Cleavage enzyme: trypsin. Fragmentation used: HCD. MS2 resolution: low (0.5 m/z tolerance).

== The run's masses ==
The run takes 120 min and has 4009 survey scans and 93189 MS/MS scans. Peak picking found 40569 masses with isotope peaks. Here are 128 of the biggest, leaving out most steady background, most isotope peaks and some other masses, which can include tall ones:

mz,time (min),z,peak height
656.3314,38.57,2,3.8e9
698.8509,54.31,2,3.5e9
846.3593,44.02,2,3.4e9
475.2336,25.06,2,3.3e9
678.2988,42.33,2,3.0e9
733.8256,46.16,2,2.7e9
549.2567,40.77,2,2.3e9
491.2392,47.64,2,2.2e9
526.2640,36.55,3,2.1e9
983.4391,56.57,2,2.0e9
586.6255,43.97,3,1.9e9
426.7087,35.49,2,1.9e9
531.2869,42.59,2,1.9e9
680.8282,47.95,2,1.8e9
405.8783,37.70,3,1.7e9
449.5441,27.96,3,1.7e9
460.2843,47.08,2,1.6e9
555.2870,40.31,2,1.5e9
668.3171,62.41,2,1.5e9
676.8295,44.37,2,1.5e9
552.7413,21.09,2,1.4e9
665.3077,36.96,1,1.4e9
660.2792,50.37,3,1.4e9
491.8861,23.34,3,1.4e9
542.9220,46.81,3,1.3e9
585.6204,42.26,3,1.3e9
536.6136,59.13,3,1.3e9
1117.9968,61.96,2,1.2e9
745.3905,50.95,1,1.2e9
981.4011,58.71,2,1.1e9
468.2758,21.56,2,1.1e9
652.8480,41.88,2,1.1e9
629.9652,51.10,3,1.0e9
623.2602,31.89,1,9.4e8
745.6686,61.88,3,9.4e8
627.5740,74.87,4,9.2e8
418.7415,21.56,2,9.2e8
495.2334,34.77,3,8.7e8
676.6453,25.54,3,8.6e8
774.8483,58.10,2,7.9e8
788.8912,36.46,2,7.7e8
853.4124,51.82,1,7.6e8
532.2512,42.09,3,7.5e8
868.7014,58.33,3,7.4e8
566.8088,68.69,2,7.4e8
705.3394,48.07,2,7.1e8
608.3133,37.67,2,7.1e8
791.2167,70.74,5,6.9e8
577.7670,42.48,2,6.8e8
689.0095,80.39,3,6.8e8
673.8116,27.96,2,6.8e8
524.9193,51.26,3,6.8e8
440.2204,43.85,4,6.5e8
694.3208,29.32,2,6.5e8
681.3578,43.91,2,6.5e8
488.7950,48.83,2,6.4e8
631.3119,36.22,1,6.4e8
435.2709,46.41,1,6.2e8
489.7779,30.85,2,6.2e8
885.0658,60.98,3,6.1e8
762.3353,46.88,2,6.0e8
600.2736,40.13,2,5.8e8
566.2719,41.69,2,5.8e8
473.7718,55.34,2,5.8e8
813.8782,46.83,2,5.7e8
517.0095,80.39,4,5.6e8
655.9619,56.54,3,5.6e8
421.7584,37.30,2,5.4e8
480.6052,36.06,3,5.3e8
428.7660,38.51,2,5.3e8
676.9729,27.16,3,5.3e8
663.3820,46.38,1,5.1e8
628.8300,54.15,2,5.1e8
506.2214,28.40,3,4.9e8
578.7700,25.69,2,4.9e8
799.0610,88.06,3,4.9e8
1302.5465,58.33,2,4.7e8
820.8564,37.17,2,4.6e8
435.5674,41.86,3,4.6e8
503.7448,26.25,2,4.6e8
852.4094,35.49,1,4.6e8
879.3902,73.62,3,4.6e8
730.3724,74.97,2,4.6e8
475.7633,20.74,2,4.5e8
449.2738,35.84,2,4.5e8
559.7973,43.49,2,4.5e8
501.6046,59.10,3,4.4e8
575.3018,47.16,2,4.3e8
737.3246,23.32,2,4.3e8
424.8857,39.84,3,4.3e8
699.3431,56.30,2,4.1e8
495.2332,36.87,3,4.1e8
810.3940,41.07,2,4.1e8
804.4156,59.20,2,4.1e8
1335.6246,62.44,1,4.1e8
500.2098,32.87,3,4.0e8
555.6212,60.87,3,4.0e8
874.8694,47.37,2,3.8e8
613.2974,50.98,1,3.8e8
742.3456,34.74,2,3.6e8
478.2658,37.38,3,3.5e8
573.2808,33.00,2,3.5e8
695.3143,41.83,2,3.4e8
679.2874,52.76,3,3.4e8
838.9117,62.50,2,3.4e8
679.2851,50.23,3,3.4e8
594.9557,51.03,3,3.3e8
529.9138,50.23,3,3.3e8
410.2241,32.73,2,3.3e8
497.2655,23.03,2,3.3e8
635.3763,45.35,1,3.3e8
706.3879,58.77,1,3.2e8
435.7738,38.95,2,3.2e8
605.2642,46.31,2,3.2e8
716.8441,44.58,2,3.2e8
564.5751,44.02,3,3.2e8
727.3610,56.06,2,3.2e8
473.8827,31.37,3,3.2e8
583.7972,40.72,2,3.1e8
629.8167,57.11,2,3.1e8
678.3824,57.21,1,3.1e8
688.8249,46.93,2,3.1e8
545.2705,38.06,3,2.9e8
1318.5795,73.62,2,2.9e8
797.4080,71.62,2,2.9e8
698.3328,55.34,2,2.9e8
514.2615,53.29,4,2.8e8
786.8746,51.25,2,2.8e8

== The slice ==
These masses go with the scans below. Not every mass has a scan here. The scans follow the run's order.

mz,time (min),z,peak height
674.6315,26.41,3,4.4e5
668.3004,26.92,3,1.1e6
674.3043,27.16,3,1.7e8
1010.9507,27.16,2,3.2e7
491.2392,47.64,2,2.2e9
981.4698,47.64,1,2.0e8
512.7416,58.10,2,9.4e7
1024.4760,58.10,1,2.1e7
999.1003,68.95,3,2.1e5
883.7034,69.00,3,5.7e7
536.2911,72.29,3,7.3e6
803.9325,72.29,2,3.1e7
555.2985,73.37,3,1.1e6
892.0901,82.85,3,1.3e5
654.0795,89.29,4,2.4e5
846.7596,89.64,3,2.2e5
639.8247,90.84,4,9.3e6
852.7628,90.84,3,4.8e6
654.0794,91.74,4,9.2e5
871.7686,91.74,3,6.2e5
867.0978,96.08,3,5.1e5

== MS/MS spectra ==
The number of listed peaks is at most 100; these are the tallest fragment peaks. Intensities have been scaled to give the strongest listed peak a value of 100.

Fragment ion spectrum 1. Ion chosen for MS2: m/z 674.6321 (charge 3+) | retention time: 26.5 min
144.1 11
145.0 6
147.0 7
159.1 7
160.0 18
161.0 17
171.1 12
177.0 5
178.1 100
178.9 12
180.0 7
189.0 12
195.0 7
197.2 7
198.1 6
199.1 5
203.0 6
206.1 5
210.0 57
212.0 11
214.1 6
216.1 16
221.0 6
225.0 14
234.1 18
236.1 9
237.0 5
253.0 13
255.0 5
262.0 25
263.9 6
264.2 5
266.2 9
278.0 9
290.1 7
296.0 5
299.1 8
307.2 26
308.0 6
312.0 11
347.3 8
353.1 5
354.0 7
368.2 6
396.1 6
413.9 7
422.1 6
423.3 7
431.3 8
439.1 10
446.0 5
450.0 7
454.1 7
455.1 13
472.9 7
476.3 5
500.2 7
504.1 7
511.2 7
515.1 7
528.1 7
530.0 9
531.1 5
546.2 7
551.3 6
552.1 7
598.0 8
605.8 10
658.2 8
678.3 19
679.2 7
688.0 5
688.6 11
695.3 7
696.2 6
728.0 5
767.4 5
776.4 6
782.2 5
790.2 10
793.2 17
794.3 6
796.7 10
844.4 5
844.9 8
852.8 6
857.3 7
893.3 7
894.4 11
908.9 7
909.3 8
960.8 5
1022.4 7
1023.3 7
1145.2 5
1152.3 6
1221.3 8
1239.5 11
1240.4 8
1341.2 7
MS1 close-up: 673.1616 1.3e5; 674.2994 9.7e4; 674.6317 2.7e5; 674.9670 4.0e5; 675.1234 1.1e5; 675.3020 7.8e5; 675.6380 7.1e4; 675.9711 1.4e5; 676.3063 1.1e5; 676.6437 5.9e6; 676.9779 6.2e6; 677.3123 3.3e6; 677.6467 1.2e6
Leading candidate: TSQLTDHSEETN[Deamidated]SDELSK
Confidence: 98%
Next best: none in contention
Fragment matches: 171.1 b2-H2O, 189.0 b2, 216.1 y2-H2O, 234.1 y2, 266.2 b5^2, 299.1 b3-H2O, 347.3 y3, 476.3 y4, 500.2 b9^2, 678.3 y6, 679.2 y6 M+1, 793.2 y7, 794.3 y7 M+1, 796.7 y14^2, 894.4 y8, 1239.5 y11, 1240.4 y11 M+1

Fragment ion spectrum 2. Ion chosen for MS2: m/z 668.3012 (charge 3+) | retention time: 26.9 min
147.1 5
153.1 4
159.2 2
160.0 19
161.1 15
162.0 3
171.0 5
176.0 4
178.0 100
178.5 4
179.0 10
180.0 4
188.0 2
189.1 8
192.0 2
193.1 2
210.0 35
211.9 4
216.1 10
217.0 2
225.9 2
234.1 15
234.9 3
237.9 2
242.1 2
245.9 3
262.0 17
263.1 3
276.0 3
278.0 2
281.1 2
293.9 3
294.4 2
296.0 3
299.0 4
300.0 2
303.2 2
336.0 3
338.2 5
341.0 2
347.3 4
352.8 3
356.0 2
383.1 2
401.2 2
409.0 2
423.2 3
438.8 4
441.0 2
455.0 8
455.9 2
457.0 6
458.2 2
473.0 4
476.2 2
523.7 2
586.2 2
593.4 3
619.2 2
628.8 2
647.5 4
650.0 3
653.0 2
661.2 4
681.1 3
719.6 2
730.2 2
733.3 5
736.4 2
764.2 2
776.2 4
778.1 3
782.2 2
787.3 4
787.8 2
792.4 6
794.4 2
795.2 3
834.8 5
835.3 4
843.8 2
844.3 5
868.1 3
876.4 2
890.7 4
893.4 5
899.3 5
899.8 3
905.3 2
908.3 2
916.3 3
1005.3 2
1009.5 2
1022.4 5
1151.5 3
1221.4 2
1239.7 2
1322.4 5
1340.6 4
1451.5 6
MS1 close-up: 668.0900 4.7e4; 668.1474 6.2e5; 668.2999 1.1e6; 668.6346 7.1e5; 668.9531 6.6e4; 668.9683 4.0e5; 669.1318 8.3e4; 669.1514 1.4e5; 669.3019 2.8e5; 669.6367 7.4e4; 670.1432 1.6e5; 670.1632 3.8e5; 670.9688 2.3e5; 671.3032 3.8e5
Compared with scan 1, the neutral mass is about 18.99 Da lighter. The peaks in common include that scan's b2, y2, y3 and y4. Shifted by that mass, divided by the ion's charge: scan 1's y14^2 to 787.3.
Leading candidate: TSQLTD[Dehydrated]HSEETNSDELSK
Confidence: 65%
Next best: TSQLT[Dehydrated]DHSEETNSDELSK - 10%; TSQLTDHS[Dehydrated]EETNSDELSK - 5%; none of these - 20%
Fragment matches for the first candidate: 147.1 y1, 189.1 b2, 216.1 y2-H2O, 234.1 y2, 347.3 y3, 476.2 y4, 787.3 y14^2, 792.4 y7, 893.4 y8, 1022.4 y9, 1151.5 y10

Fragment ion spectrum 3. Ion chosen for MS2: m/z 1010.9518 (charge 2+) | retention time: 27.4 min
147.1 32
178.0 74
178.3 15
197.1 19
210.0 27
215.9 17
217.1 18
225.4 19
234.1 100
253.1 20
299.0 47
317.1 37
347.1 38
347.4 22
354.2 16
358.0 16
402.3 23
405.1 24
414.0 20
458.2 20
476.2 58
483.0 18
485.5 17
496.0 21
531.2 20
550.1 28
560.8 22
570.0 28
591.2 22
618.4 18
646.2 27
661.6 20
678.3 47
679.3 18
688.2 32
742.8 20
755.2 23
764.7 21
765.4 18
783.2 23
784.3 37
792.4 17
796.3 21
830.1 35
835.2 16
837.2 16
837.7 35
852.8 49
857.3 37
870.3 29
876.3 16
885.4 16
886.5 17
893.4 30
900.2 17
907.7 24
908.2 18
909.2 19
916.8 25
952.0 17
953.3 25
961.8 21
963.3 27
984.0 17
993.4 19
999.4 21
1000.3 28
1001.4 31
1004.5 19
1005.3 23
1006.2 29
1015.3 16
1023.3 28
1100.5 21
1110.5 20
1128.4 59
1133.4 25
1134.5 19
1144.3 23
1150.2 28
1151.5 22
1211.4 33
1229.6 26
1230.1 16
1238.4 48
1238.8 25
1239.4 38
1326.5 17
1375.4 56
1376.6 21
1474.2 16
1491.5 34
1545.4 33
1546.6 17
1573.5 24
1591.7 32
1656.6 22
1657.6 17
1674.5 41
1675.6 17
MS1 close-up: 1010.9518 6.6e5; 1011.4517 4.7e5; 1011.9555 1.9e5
Against scan 1, this peptide measures about 0.99 Da lighter. The peaks in common include scan 1's y2, y3, y4, y6 and y14^2.
Leading candidate: TSQLTDHSEETNSDELSK
Confidence: 99%
Next best: none in contention
Fragment matches: 147.1 y1, 217.1 y2-NH3, 234.1 y2, 299.0 b3-H2O, 317.1 b3, 347.1 y3, 402.3 a4, 458.2 y4-H2O, 476.2 y4, 531.2 b5, 591.2 y5, 618.4 a6, 646.2 b6, 678.3 y6, 679.3 y6 M+1, 688.2 y12^2, 755.2 a7, 765.4 b7-H2O, 783.2 b7, 792.4 y7, 796.3 y14^2, 852.8 y15^2, 870.3 b8, 876.3 y8-NH3, 893.4 y8, 999.4 b9, 1004.5 y9-H2O, 1110.5 b10-H2O, 1128.4 b10, 1211.4 b11-H2O, 1229.6 b11, 1238.4 y11, 1326.5 b12-NH3, 1375.4 y12, 1376.6 y12 M+1, 1545.4 b14, 1591.7 y14, 1656.6 b15-H2O, 1674.5 b15, 1675.6 b15 M+1

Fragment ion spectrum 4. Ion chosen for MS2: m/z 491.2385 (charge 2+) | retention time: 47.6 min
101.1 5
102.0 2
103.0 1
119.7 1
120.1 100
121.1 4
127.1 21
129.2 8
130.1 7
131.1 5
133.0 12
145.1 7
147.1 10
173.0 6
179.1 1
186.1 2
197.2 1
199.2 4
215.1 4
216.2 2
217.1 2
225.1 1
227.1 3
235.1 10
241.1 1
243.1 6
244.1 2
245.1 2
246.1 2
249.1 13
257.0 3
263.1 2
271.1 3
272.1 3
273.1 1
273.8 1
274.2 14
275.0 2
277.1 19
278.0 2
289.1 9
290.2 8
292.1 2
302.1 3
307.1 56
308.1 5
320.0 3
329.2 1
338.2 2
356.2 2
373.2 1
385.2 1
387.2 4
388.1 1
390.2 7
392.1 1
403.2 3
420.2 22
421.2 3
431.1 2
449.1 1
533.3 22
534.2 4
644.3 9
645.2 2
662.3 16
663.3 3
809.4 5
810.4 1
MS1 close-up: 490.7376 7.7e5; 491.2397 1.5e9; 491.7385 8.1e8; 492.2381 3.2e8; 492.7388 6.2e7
Leading candidate: GDFELLC[Carbamidomethyl]K
Confidence: 99%
Next best: none in contention
Fragment matches: 120.1 imm. F, 129.2 y1-H2O, 145.1 a2, 147.1 y1, 173.0 b2, 289.1 y2-H2O, 302.1 b3-H2O, 307.1 y2, 320.0 b3, 403.2 y3-NH3, 420.2 y3, 533.3 y4, 644.3 y5-H2O, 645.2 y5-H2O M+1, 662.3 y5, 663.3 y5 M+1, 809.4 y6, 810.4 y6 M+1

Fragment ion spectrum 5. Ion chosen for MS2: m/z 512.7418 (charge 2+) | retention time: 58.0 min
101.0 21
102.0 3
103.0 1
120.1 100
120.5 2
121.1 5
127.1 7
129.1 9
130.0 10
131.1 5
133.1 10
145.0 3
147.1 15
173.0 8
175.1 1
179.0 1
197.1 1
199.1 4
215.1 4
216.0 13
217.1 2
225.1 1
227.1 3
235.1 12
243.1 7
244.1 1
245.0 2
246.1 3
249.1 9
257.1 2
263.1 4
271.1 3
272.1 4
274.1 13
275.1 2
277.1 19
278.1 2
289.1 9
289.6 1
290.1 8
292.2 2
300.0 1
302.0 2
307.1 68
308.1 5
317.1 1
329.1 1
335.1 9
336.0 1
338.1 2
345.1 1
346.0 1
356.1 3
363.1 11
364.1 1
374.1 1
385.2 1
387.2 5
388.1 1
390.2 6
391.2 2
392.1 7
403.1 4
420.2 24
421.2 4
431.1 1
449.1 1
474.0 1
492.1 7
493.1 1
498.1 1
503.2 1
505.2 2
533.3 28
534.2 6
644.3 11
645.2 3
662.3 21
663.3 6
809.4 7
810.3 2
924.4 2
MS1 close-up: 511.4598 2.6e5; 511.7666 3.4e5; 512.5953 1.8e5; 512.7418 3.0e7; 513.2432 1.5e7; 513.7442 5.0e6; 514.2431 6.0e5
Against scan 4, the neutral mass is about 43.01 Da heavier. The peaks in common include that scan's y1, y2, y3, y4, y5 and y6. Moved by the same mass: that scan's b2 to 216.0, b3 to 363.1.
Leading candidate: [Carbamyl]-GDFELLC[Carbamidomethyl]K
Confidence: 85%
Next best: none of these - 15%
Fragment matches: 101.0 b1, 120.1 imm. F, 129.1 y1-H2O, 130.0 y1-NH3, 147.1 y1, 216.0 b2, 289.1 y2-H2O, 307.1 y2, 335.1 a3, 363.1 b3, 364.1 b3 M+1, 403.1 y3-NH3, 420.2 y3, 421.2 y3 M+1, 492.1 b4, 493.1 b4 M+1, 533.3 y4, 534.2 y4 M+1, 644.3 y5-H2O, 662.3 y5, 663.3 y5 M+1, 809.4 y6, 810.3 y6 M+1

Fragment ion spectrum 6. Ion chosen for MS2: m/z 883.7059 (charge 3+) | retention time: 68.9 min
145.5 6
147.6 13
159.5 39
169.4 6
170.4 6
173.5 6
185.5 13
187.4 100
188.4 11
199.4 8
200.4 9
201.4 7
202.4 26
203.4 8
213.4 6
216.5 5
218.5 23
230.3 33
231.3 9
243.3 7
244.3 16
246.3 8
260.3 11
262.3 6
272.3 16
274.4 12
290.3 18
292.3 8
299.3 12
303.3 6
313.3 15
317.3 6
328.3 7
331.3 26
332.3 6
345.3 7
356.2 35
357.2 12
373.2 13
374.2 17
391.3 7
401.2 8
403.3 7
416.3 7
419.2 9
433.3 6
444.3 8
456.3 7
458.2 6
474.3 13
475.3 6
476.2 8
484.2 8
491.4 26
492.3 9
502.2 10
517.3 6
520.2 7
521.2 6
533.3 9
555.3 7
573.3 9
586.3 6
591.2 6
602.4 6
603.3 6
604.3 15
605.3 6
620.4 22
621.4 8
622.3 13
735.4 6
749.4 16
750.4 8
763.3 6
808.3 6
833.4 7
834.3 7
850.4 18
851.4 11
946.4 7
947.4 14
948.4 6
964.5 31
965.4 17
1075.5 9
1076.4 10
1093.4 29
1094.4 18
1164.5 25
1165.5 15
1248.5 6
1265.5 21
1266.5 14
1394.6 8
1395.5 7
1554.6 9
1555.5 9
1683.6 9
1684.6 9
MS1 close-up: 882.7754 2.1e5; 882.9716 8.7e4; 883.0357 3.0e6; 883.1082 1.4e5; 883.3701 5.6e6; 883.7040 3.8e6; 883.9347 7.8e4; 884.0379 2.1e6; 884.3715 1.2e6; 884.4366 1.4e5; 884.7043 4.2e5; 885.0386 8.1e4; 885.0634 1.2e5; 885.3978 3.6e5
Leading candidate: Q[Deamidated]EDC[Carbamidomethyl]C[Carbamidomethyl]GTVGTSWGFNKC[Carbamidomethyl]QKC[Carbamidomethyl]PK at M+1
Confidence: 35%
Next best: QEDC[Carbamidomethyl]C[Carbamidomethyl]GTVGTSWGFN[Deamidated]KC[Carbamidomethyl]QKC[Carbamidomethyl]PK at M+1 - 10%; none of these - 55%
Fragment matches for the first candidate: 159.5 imm. W, 244.3 y2, 356.2 b3-H2O, 357.2 b3-H2O M+1, 374.2 b3, 517.3 b4-NH3, 749.4 b19^3

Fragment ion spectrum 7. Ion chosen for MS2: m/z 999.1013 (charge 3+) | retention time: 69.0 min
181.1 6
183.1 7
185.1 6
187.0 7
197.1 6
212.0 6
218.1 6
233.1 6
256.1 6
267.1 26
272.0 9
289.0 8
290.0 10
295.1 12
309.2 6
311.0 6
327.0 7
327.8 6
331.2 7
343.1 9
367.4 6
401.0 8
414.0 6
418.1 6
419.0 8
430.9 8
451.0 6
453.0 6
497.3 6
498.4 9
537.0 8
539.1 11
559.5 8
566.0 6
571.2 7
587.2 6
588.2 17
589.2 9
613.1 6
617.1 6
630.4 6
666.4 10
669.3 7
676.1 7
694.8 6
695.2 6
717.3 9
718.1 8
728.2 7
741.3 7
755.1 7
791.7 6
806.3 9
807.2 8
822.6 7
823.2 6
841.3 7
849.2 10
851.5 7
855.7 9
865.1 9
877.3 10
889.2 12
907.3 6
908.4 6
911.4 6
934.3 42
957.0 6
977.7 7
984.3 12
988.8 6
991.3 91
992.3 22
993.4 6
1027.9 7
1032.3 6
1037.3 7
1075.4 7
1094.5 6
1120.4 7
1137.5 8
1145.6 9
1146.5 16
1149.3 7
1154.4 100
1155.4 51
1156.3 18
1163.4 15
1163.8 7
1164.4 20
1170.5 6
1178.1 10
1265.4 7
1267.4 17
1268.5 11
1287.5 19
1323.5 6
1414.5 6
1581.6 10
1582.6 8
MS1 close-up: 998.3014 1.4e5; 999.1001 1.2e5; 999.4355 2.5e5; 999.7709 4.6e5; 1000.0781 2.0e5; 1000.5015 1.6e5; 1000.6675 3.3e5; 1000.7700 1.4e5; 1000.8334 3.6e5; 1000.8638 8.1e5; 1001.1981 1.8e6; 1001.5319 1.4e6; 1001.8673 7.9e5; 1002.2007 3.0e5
Leading candidate: FFFNIHTQQC[Carbamidomethyl]EEFIYGGC[Carbamidomethyl]EGNQNR
Confidence: 99%
Next best: none in contention
Fragment matches: 267.1 a2, 272.0 y2-NH3, 289.0 y2, 295.1 b2, 414.0 a3, 539.1 b4-NH3, 571.2 y5-NH3, 588.2 y5, 669.3 b5, 717.3 y6, 806.3 b6, 855.7 b13-H2O^2, 865.1 b13^2, 877.3 y7, 907.3 b7, 934.3 y8, 991.3 y9, 992.3 y9 M+1, 1146.5 b9-NH3, 1154.4 y10, 1155.4 y10 M+1, 1163.4 b9, 1164.4 y19^2, 1267.4 y11, 1268.5 y11 M+1, 1323.5 b10, 1414.5 y12, 1581.6 b12, 1582.6 b12 M+1

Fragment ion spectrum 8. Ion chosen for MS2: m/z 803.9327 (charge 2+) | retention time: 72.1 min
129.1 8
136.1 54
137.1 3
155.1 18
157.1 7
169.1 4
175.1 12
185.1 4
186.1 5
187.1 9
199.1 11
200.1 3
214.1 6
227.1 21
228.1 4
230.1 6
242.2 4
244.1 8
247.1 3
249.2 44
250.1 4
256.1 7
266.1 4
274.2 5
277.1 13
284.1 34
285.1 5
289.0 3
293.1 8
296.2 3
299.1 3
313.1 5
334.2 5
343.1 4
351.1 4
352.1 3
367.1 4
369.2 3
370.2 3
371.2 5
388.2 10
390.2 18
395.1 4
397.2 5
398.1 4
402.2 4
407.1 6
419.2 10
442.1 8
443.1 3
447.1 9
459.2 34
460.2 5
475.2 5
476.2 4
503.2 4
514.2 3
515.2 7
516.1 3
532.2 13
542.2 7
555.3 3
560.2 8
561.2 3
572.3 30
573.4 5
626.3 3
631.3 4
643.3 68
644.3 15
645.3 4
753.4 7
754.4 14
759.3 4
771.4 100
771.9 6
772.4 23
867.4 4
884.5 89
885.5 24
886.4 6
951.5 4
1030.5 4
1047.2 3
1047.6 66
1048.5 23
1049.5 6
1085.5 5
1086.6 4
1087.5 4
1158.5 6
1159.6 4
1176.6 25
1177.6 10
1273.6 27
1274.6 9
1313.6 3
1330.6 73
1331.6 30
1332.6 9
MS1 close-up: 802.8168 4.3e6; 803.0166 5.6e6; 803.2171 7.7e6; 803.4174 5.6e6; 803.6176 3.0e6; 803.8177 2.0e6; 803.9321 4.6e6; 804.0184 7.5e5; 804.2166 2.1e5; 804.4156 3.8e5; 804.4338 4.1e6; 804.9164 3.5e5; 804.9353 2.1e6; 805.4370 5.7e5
Leading candidate: YLGPEYLQAIANVR
Confidence: 99%
Next best: none in contention
Fragment matches: 157.1 y1-H2O, 175.1 y1, 249.2 a2, 256.1 y2-H2O, 274.2 y2, 277.1 b2, 334.2 b3, 371.2 y3-NH3, 388.2 y3, 442.1 y4-NH3, 443.1 y4-NH3 M+1, 459.2 y4, 460.2 y4 M+1, 532.2 a5, 542.2 b5-H2O, 555.3 y5-NH3, 560.2 b5, 561.2 b5 M+1, 572.3 y5, 573.4 y5 M+1, 626.3 y6-NH3, 643.3 y6, 644.3 y6 M+1, 753.4 y7-H2O, 754.4 y7-NH3, 771.4 y7, 867.4 y8-NH3, 884.5 y8, 885.5 y8 M+1, 1030.5 y9-NH3, 1047.6 y9, 1048.5 y9 M+1, 1158.5 y10-H2O, 1176.6 y10, 1177.6 y10 M+1, 1273.6 y11, 1274.6 y11 M+1, 1313.6 y12-NH3, 1330.6 y12, 1331.6 y12 M+1

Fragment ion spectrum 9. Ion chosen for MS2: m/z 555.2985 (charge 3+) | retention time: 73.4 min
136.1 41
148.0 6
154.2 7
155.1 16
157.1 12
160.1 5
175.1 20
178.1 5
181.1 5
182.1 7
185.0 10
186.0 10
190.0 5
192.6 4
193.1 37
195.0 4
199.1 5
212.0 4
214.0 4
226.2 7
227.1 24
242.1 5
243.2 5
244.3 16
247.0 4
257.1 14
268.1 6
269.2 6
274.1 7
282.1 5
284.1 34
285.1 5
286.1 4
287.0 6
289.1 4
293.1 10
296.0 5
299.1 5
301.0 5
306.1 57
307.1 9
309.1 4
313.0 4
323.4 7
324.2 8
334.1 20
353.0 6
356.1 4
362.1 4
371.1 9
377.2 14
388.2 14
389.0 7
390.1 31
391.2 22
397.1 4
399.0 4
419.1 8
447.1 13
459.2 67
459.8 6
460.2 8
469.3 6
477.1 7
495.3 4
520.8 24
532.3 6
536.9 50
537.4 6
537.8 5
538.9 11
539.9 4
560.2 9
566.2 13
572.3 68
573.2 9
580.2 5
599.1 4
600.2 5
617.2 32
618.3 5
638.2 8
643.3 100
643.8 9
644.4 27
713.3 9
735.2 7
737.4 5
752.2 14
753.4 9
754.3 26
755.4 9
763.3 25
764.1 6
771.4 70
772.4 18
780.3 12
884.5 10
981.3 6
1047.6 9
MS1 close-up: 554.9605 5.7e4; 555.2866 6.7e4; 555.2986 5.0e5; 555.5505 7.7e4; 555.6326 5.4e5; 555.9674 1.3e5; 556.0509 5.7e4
Compared with scan 8, the neutral mass is about 57.02 Da heavier. The peaks in common include scan 8's y2, y3, y4, y5, y6, y7, y8 and y9. Shifted by that mass: scan 8's b2 to 334.1, b5 to 617.2.
Leading candidate: [Carbamidomethyl]-YLGPEYLQAIANVR
Confidence: 70%
Next best: none of these - 30%
Fragment matches: 136.1 imm. Y, 157.1 y1-H2O, 175.1 y1, 193.1 a1, 257.1 y2-NH3, 274.1 y2, 306.1 a2, 334.1 b2, 388.2 y3, 447.1 b7^2, 459.2 y4, 572.3 y5, 573.2 y5 M+1, 617.2 b5, 618.3 b5 M+1, 643.3 y6, 713.3 y13-H2O^2, 754.3 y7-NH3, 755.4 y7-NH3 M+1, 771.4 y7, 772.4 y7 M+1, 780.3 b6, 884.5 y8, 1047.6 y9

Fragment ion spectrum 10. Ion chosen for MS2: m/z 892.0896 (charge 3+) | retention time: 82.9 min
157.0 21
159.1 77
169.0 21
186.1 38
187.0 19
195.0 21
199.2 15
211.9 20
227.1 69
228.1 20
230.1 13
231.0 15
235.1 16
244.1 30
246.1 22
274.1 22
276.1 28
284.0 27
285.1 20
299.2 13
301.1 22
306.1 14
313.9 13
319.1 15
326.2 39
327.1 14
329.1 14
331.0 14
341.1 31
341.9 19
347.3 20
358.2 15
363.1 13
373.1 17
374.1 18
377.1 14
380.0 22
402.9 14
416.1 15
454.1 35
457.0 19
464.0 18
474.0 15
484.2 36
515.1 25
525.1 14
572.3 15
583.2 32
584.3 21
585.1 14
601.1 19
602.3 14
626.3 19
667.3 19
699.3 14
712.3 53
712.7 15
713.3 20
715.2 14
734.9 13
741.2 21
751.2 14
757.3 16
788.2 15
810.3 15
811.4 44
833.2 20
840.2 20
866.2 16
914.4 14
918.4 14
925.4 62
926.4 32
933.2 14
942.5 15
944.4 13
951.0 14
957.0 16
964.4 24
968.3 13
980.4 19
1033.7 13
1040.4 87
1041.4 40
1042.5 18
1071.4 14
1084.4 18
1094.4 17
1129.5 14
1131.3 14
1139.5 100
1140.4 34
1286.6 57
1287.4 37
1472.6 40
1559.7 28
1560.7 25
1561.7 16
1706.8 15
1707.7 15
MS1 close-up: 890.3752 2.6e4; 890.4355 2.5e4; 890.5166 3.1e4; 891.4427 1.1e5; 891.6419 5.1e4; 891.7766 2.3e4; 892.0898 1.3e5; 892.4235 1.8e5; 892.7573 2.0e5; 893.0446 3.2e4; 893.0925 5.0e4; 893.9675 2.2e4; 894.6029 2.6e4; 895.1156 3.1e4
Leading candidate: VGQDDPEVQFSWFVDNVEVHTAR
Confidence: 99%
Next best: none in contention
Fragment matches: 157.0 b2, 159.1 imm. W, 246.1 y2, 484.2 y4, 515.1 b5, 583.2 y5, 712.3 y6, 741.2 b7, 811.4 y7, 840.2 b8 or y21^3, 925.4 y8, 926.4 y8 M+1, 968.3 b9, 1040.4 y9, 1041.4 y9 M+1, 1139.5 y10, 1140.4 y10 M+1, 1286.6 y11, 1287.4 y11 M+1, 1472.6 y12, 1559.7 y13, 1560.7 y13 M+1, 1706.8 y14, 1707.7 y14 M+1

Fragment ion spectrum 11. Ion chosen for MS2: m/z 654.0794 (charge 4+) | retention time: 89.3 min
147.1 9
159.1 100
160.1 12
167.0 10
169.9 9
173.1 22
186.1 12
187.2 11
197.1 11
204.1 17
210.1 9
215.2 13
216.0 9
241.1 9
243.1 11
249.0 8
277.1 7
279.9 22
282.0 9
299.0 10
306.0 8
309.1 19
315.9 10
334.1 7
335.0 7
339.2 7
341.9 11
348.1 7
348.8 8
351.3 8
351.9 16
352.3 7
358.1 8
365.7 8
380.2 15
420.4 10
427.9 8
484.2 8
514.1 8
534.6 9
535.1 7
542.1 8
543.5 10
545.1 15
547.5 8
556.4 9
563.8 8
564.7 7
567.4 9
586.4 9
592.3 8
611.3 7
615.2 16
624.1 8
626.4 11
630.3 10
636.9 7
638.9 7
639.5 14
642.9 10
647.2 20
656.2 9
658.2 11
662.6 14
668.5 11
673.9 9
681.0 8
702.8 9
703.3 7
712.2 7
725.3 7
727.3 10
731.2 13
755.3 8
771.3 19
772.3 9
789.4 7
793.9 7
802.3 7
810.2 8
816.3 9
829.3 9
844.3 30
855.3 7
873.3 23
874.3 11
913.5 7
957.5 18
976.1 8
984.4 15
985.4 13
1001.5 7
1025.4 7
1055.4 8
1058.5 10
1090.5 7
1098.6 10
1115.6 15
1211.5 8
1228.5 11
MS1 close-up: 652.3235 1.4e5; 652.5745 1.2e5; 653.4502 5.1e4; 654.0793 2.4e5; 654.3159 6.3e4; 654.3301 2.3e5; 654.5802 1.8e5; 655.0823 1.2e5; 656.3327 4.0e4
Leading candidate: SVDGKEDLIWELLNQAQEH[Carbamidomethyl]FGK
Confidence: 85%
Next best: none of these - 15%
Fragment matches: 147.1 y1, 159.1 imm. W, 186.1 y2-H2O, 204.1 y2, 334.1 y3-NH3, 351.3 y3, 545.1 y4, 636.9 b11^2, 703.3 a7, 731.2 b7, 802.3 y6, 844.3 b8, 855.3 y7-H2O, 873.3 y7, 874.3 y7 M+1, 957.5 b9, 984.4 y8-NH3, 1001.5 y8, 1115.6 y9, 1211.5 y10-NH3, 1228.5 y10

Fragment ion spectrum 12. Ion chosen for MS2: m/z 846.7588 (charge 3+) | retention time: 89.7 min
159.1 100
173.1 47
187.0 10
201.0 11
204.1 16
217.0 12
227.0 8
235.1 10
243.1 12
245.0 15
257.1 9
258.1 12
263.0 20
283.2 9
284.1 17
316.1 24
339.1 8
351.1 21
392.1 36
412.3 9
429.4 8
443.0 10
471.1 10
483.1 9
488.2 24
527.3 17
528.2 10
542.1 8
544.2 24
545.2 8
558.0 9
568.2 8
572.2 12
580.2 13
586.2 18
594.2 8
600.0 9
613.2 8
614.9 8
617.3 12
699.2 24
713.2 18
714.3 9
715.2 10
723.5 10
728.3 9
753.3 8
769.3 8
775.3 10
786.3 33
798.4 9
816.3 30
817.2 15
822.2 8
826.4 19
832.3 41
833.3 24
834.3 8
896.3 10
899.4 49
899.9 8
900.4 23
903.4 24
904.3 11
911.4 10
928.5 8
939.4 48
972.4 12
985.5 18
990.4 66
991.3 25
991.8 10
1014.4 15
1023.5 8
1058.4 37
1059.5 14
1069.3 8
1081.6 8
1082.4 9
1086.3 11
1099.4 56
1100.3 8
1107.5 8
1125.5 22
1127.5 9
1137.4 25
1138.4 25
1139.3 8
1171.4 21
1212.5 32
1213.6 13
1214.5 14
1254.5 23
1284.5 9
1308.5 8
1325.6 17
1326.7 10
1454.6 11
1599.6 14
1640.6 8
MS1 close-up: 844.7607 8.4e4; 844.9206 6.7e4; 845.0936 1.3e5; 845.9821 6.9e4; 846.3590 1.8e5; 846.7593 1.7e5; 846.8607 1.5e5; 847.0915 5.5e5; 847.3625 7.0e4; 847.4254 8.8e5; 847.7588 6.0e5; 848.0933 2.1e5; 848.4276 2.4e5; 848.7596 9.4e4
Leading candidate: SVD[Dehydrated]GKEDLIWELLNQAQEHFGK
Confidence: 75%
Next best: S[Dehydrated]VDGKEDLIWELLNQAQEHFGK - 5%; none of these - 20%
Fragment matches for the first candidate: 187.0 b2, 204.1 y2, 235.1 b5^2, 284.1 b3, 351.1 y3, 488.2 y4, 580.2 b6-H2O, 586.2 y10^2, 617.3 y5, 713.2 b7, 714.3 b7 M+1, 728.3 y6-NH3, 816.3 y7, 817.2 y7 M+1, 826.4 b8, 911.4 a9, 939.4 b9, 1058.4 y9, 1059.5 y9 M+1, 1099.4 y18^2, 1107.5 b10-H2O, 1125.5 b10, 1171.4 y10, 1254.5 b11, 1284.5 y11, 1599.6 y13

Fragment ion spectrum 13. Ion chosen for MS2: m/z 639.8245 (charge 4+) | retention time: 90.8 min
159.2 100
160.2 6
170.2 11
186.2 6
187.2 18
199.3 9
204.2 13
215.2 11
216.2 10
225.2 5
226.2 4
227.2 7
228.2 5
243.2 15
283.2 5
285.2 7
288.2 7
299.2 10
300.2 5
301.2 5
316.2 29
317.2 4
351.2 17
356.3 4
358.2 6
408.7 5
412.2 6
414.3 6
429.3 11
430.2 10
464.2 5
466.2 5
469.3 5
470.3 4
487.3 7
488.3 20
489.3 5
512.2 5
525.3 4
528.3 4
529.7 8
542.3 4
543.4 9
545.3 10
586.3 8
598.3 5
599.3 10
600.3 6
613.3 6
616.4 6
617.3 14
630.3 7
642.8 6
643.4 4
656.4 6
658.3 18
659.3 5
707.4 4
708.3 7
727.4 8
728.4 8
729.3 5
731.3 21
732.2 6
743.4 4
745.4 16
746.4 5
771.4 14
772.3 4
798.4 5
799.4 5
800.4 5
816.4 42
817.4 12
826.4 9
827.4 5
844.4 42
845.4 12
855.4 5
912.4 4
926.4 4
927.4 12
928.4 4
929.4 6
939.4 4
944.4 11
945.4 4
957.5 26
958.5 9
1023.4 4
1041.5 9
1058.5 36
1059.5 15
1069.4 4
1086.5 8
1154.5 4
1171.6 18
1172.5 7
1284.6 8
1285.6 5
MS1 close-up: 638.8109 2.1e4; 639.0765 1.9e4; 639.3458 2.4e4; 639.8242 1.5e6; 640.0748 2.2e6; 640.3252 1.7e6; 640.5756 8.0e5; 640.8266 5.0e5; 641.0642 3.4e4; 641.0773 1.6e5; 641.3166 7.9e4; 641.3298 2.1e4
Compared with scan 11, this peptide measures about 57.02 Da lighter. The peaks in common include scan 11's b7, b8, b9, y2 and y3. Shifted by that mass: that scan's y4 to 488.3, y6 to 745.4, y7 to 816.4, y8 to 944.4, y9 to 1058.5.
Leading candidate: SVDGKEDLIWELLNQAQEHFGK
Confidence: 99%
Next best: none in contention
Fragment matches: 186.2 y2-H2O, 187.2 b2, 204.2 y2, 351.2 y3, 429.3 y11^3, 469.3 b5-H2O, 487.3 b5, 488.3 y4, 489.3 y4 M+1, 586.3 y10^2, 598.3 b6-H2O, 599.3 b6-NH3 or y5-H2O, 616.4 b6, 617.3 y5, 642.8 y11^2, 707.4 y12^2, 727.4 y6-H2O, 728.4 y6-NH3, 729.3 y6-NH3 M+1, 731.3 b7, 732.2 b7 M+1, 745.4 y6, 746.4 y6 M+1, 799.4 y7-NH3, 816.4 y7, 817.4 y7 M+1, 826.4 b8-H2O, 844.4 b8, 845.4 b8 M+1, 927.4 y8-NH3, 928.4 y8-NH3 M+1, 944.4 y8, 945.4 y8 M+1, 957.5 b9, 958.5 b9 M+1, 1041.5 y9-NH3, 1058.5 y9, 1059.5 y9 M+1, 1171.6 y10, 1172.5 y10 M+1, 1284.6 y11, 1285.6 y11 M+1

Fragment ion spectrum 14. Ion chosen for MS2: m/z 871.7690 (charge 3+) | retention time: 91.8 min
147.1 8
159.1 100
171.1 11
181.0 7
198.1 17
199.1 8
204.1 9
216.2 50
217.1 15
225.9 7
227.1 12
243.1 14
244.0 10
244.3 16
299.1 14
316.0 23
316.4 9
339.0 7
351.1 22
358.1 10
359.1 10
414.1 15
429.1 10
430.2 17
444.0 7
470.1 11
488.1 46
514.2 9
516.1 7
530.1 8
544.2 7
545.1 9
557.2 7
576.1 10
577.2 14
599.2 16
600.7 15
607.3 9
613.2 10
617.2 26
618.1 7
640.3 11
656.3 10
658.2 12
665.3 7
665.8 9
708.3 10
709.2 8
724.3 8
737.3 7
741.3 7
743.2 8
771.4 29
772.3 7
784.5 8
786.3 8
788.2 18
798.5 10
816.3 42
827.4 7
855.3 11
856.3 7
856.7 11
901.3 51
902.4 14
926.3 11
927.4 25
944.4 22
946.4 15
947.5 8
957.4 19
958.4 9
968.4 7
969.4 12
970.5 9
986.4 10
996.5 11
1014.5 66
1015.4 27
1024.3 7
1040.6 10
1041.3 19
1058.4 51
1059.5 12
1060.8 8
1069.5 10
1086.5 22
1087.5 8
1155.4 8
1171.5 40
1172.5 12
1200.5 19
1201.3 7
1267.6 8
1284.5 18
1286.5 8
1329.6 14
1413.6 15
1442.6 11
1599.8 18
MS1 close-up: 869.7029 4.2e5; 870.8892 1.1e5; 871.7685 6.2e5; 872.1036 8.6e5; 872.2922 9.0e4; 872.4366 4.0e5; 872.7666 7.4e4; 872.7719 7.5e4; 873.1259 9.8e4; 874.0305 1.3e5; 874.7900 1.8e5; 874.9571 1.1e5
Same neutral mass as scan 11, at another charge, but 2 min later. A modification may sit on another residue here, which would move the fragments between the two sites. Shared peaks include that scan's y1, y2 and y3.
Leading candidate: [Carbamidomethyl]-SVDGKEDLIWELLNQAQEHFGK
Confidence: 55%
Next best: none of these - 45%
Fragment matches: 147.1 y1, 159.1 imm. W, 204.1 y2, 216.2 a2, 351.1 y3, 359.1 b3, 429.1 y11^3, 488.1 y4, 516.1 a5, 544.2 b5, 599.2 y5-H2O, 600.7 b10^2, 617.2 y5, 618.1 y5 M+1, 656.3 b11-H2O^2 or b6-NH3, 665.8 b11^2, 788.2 b7, 816.3 y7, 901.3 b8, 902.4 b8 M+1, 944.4 y8, 986.4 a9, 996.5 b9-H2O, 1014.5 b9, 1015.4 b9 M+1, 1058.4 y9, 1059.5 y9 M+1, 1171.5 y10, 1200.5 b10, 1201.3 b10 M+1, 1284.5 y11, 1329.6 b11, 1413.6 y12, 1442.6 b12, 1599.8 y13

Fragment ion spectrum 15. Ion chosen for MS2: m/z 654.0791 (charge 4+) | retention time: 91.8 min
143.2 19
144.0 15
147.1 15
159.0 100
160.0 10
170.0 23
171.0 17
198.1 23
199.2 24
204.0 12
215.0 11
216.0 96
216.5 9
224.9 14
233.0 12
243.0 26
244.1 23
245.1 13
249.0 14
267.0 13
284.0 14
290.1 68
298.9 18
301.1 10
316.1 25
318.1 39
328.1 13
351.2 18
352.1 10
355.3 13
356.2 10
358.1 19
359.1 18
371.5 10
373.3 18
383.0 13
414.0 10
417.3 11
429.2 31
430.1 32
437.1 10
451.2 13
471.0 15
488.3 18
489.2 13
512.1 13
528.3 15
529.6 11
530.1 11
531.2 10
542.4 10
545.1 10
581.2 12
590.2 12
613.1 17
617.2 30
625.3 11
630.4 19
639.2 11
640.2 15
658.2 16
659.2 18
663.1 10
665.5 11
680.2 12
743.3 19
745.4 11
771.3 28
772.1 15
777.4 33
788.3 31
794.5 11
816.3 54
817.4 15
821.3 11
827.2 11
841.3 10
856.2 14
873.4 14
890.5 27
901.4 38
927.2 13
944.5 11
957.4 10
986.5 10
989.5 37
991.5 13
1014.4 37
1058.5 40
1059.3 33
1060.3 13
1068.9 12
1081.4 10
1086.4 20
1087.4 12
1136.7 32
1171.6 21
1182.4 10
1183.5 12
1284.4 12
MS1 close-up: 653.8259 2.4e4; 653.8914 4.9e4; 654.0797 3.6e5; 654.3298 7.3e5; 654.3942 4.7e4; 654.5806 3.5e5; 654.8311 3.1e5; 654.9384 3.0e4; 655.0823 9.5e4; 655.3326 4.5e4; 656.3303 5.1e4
The same precursor as scan 11, but 2 min later. A modification may sit on another residue here, which would move the fragments between the two sites. Shared peaks include scan 11's y1, y2 and y3.
Leading candidate: [Carbamidomethyl]-SVDGKEDLIWELLNQAQEHFGK
Confidence: 70%
Next best: none of these - 30%
Fragment matches: 147.1 y1, 159.0 imm. W, 204.0 y2, 216.0 a2, 351.2 y3, 373.3 y6^2, 429.2 y11^3, 451.2 b8^2, 488.3 y4, 617.2 y5, 665.5 b11^2, 745.4 y6, 771.3 b7-NH3, 772.1 b7-NH3 M+1, 788.3 b7, 816.3 y7, 817.4 y7 M+1, 873.4 a8, 890.5 b15-H2O^2, 901.4 b8, 944.5 y8, 1014.4 b9, 1058.5 y9, 1059.3 y9 M+1, 1171.6 y10, 1183.5 b10-NH3

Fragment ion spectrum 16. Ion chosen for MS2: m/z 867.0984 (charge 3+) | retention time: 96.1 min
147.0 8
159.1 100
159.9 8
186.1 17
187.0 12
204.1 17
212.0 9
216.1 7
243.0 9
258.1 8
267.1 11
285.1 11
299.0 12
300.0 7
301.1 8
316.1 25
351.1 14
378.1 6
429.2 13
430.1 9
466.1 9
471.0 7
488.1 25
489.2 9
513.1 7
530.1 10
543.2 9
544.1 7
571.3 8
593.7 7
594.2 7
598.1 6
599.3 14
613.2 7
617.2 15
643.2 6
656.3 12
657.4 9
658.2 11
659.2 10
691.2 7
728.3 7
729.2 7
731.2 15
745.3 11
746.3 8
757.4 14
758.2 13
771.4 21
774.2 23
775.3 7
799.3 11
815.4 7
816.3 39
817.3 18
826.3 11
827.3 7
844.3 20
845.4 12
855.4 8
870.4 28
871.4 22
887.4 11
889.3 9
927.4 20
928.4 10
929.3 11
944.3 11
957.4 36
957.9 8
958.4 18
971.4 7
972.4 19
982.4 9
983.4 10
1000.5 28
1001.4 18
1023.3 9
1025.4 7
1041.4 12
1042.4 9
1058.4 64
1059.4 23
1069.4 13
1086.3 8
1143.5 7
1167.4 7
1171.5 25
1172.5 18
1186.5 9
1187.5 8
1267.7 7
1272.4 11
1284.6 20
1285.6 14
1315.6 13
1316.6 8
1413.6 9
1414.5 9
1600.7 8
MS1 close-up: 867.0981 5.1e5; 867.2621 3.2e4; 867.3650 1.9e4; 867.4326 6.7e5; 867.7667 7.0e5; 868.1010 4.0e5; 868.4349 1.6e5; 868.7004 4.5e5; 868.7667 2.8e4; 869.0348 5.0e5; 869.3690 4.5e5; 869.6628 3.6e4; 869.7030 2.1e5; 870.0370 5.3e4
Compared with scan 11, the neutral mass is about 14.02 Da lighter. The peaks in common include scan 11's y1, y2 and y3.
Leading candidate: [Carbamyl]-SVDGKEDLIWELLNQAQEHFGK
Confidence: 50%
Next best: none of these - 50%
Fragment matches: 147.0 y1, 159.1 imm. W, 204.1 y2, 212.0 b2-H2O, 351.1 y3, 429.2 y11^3, 488.1 y4, 489.2 y4 M+1, 513.1 b5-NH3, 530.1 b5, 593.7 b10^2, 617.2 y5, 658.2 b11^2, 728.3 y6-NH3, 745.3 y6, 771.4 b13^2, 774.2 b7, 775.3 b7 M+1, 799.3 y7-NH3, 816.3 y7, 817.3 y7 M+1, 887.4 b8, 927.4 y8-NH3, 928.4 y8-NH3 M+1, 944.3 y8, 971.4 y16^2, 972.4 a9, 982.4 b9-H2O, 1000.5 b9, 1001.4 b9 M+1, 1041.4 y9-NH3, 1042.4 y9-NH3 M+1, 1058.4 y9, 1059.4 y9 M+1, 1171.5 y10, 1172.5 y10 M+1, 1186.5 b10, 1187.5 b10 M+1, 1267.7 y11-NH3, 1284.6 y11, 1285.6 y11 M+1, 1315.6 b11, 1316.6 b11 M+1, 1413.6 y12, 1414.5 y12 M+1

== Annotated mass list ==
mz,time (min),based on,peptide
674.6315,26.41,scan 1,TSQLTDHSEETN[Deamidated]SDELSK
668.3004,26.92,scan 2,TSQLTD[Dehydrated]HSEETNSDELSK (site uncertain)
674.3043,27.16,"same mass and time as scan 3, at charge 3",TSQLTDHSEETNSDELSK
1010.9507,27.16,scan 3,TSQLTDHSEETNSDELSK
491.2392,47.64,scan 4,GDFELLC[Carbamidomethyl]K
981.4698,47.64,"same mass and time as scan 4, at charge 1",GDFELLC[Carbamidomethyl]K
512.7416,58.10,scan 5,[Carbamyl]-GDFELLC[Carbamidomethyl]K
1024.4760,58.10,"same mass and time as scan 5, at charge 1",[Carbamyl]-GDFELLC[Carbamidomethyl]K
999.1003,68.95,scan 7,FFFNIHTQQC[Carbamidomethyl]EEFIYGGC[Carbamidomethyl]EGNQNR
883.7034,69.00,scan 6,Q[Deamidated]EDC[Carbamidomethyl]C[Carbamidomethyl]GTVGTSWGFNKC[Carbamidomethyl]QKC[Carbamidomethyl]PK at M+1 (only a guess)
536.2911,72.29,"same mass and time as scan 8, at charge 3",YLGPEYLQAIANVR
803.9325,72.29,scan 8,YLGPEYLQAIANVR
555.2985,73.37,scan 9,[Carbamidomethyl]-YLGPEYLQAIANVR (uncertain)
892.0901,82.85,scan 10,VGQDDPEVQFSWFVDNVEVHTAR
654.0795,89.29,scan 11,SVDGKEDLIWELLNQAQEH[Carbamidomethyl]FGK
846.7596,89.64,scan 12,SVD[Dehydrated]GKEDLIWELLNQAQEHFGK (uncertain)
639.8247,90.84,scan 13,SVDGKEDLIWELLNQAQEHFGK
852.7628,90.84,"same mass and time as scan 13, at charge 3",SVDGKEDLIWELLNQAQEHFGK
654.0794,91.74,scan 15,[Carbamidomethyl]-SVDGKEDLIWELLNQAQEHFGK (uncertain)
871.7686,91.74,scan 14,[Carbamidomethyl]-SVDGKEDLIWELLNQAQEHFGK (uncertain)
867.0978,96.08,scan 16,[Carbamyl]-SVDGKEDLIWELLNQAQEHFGK (uncertain)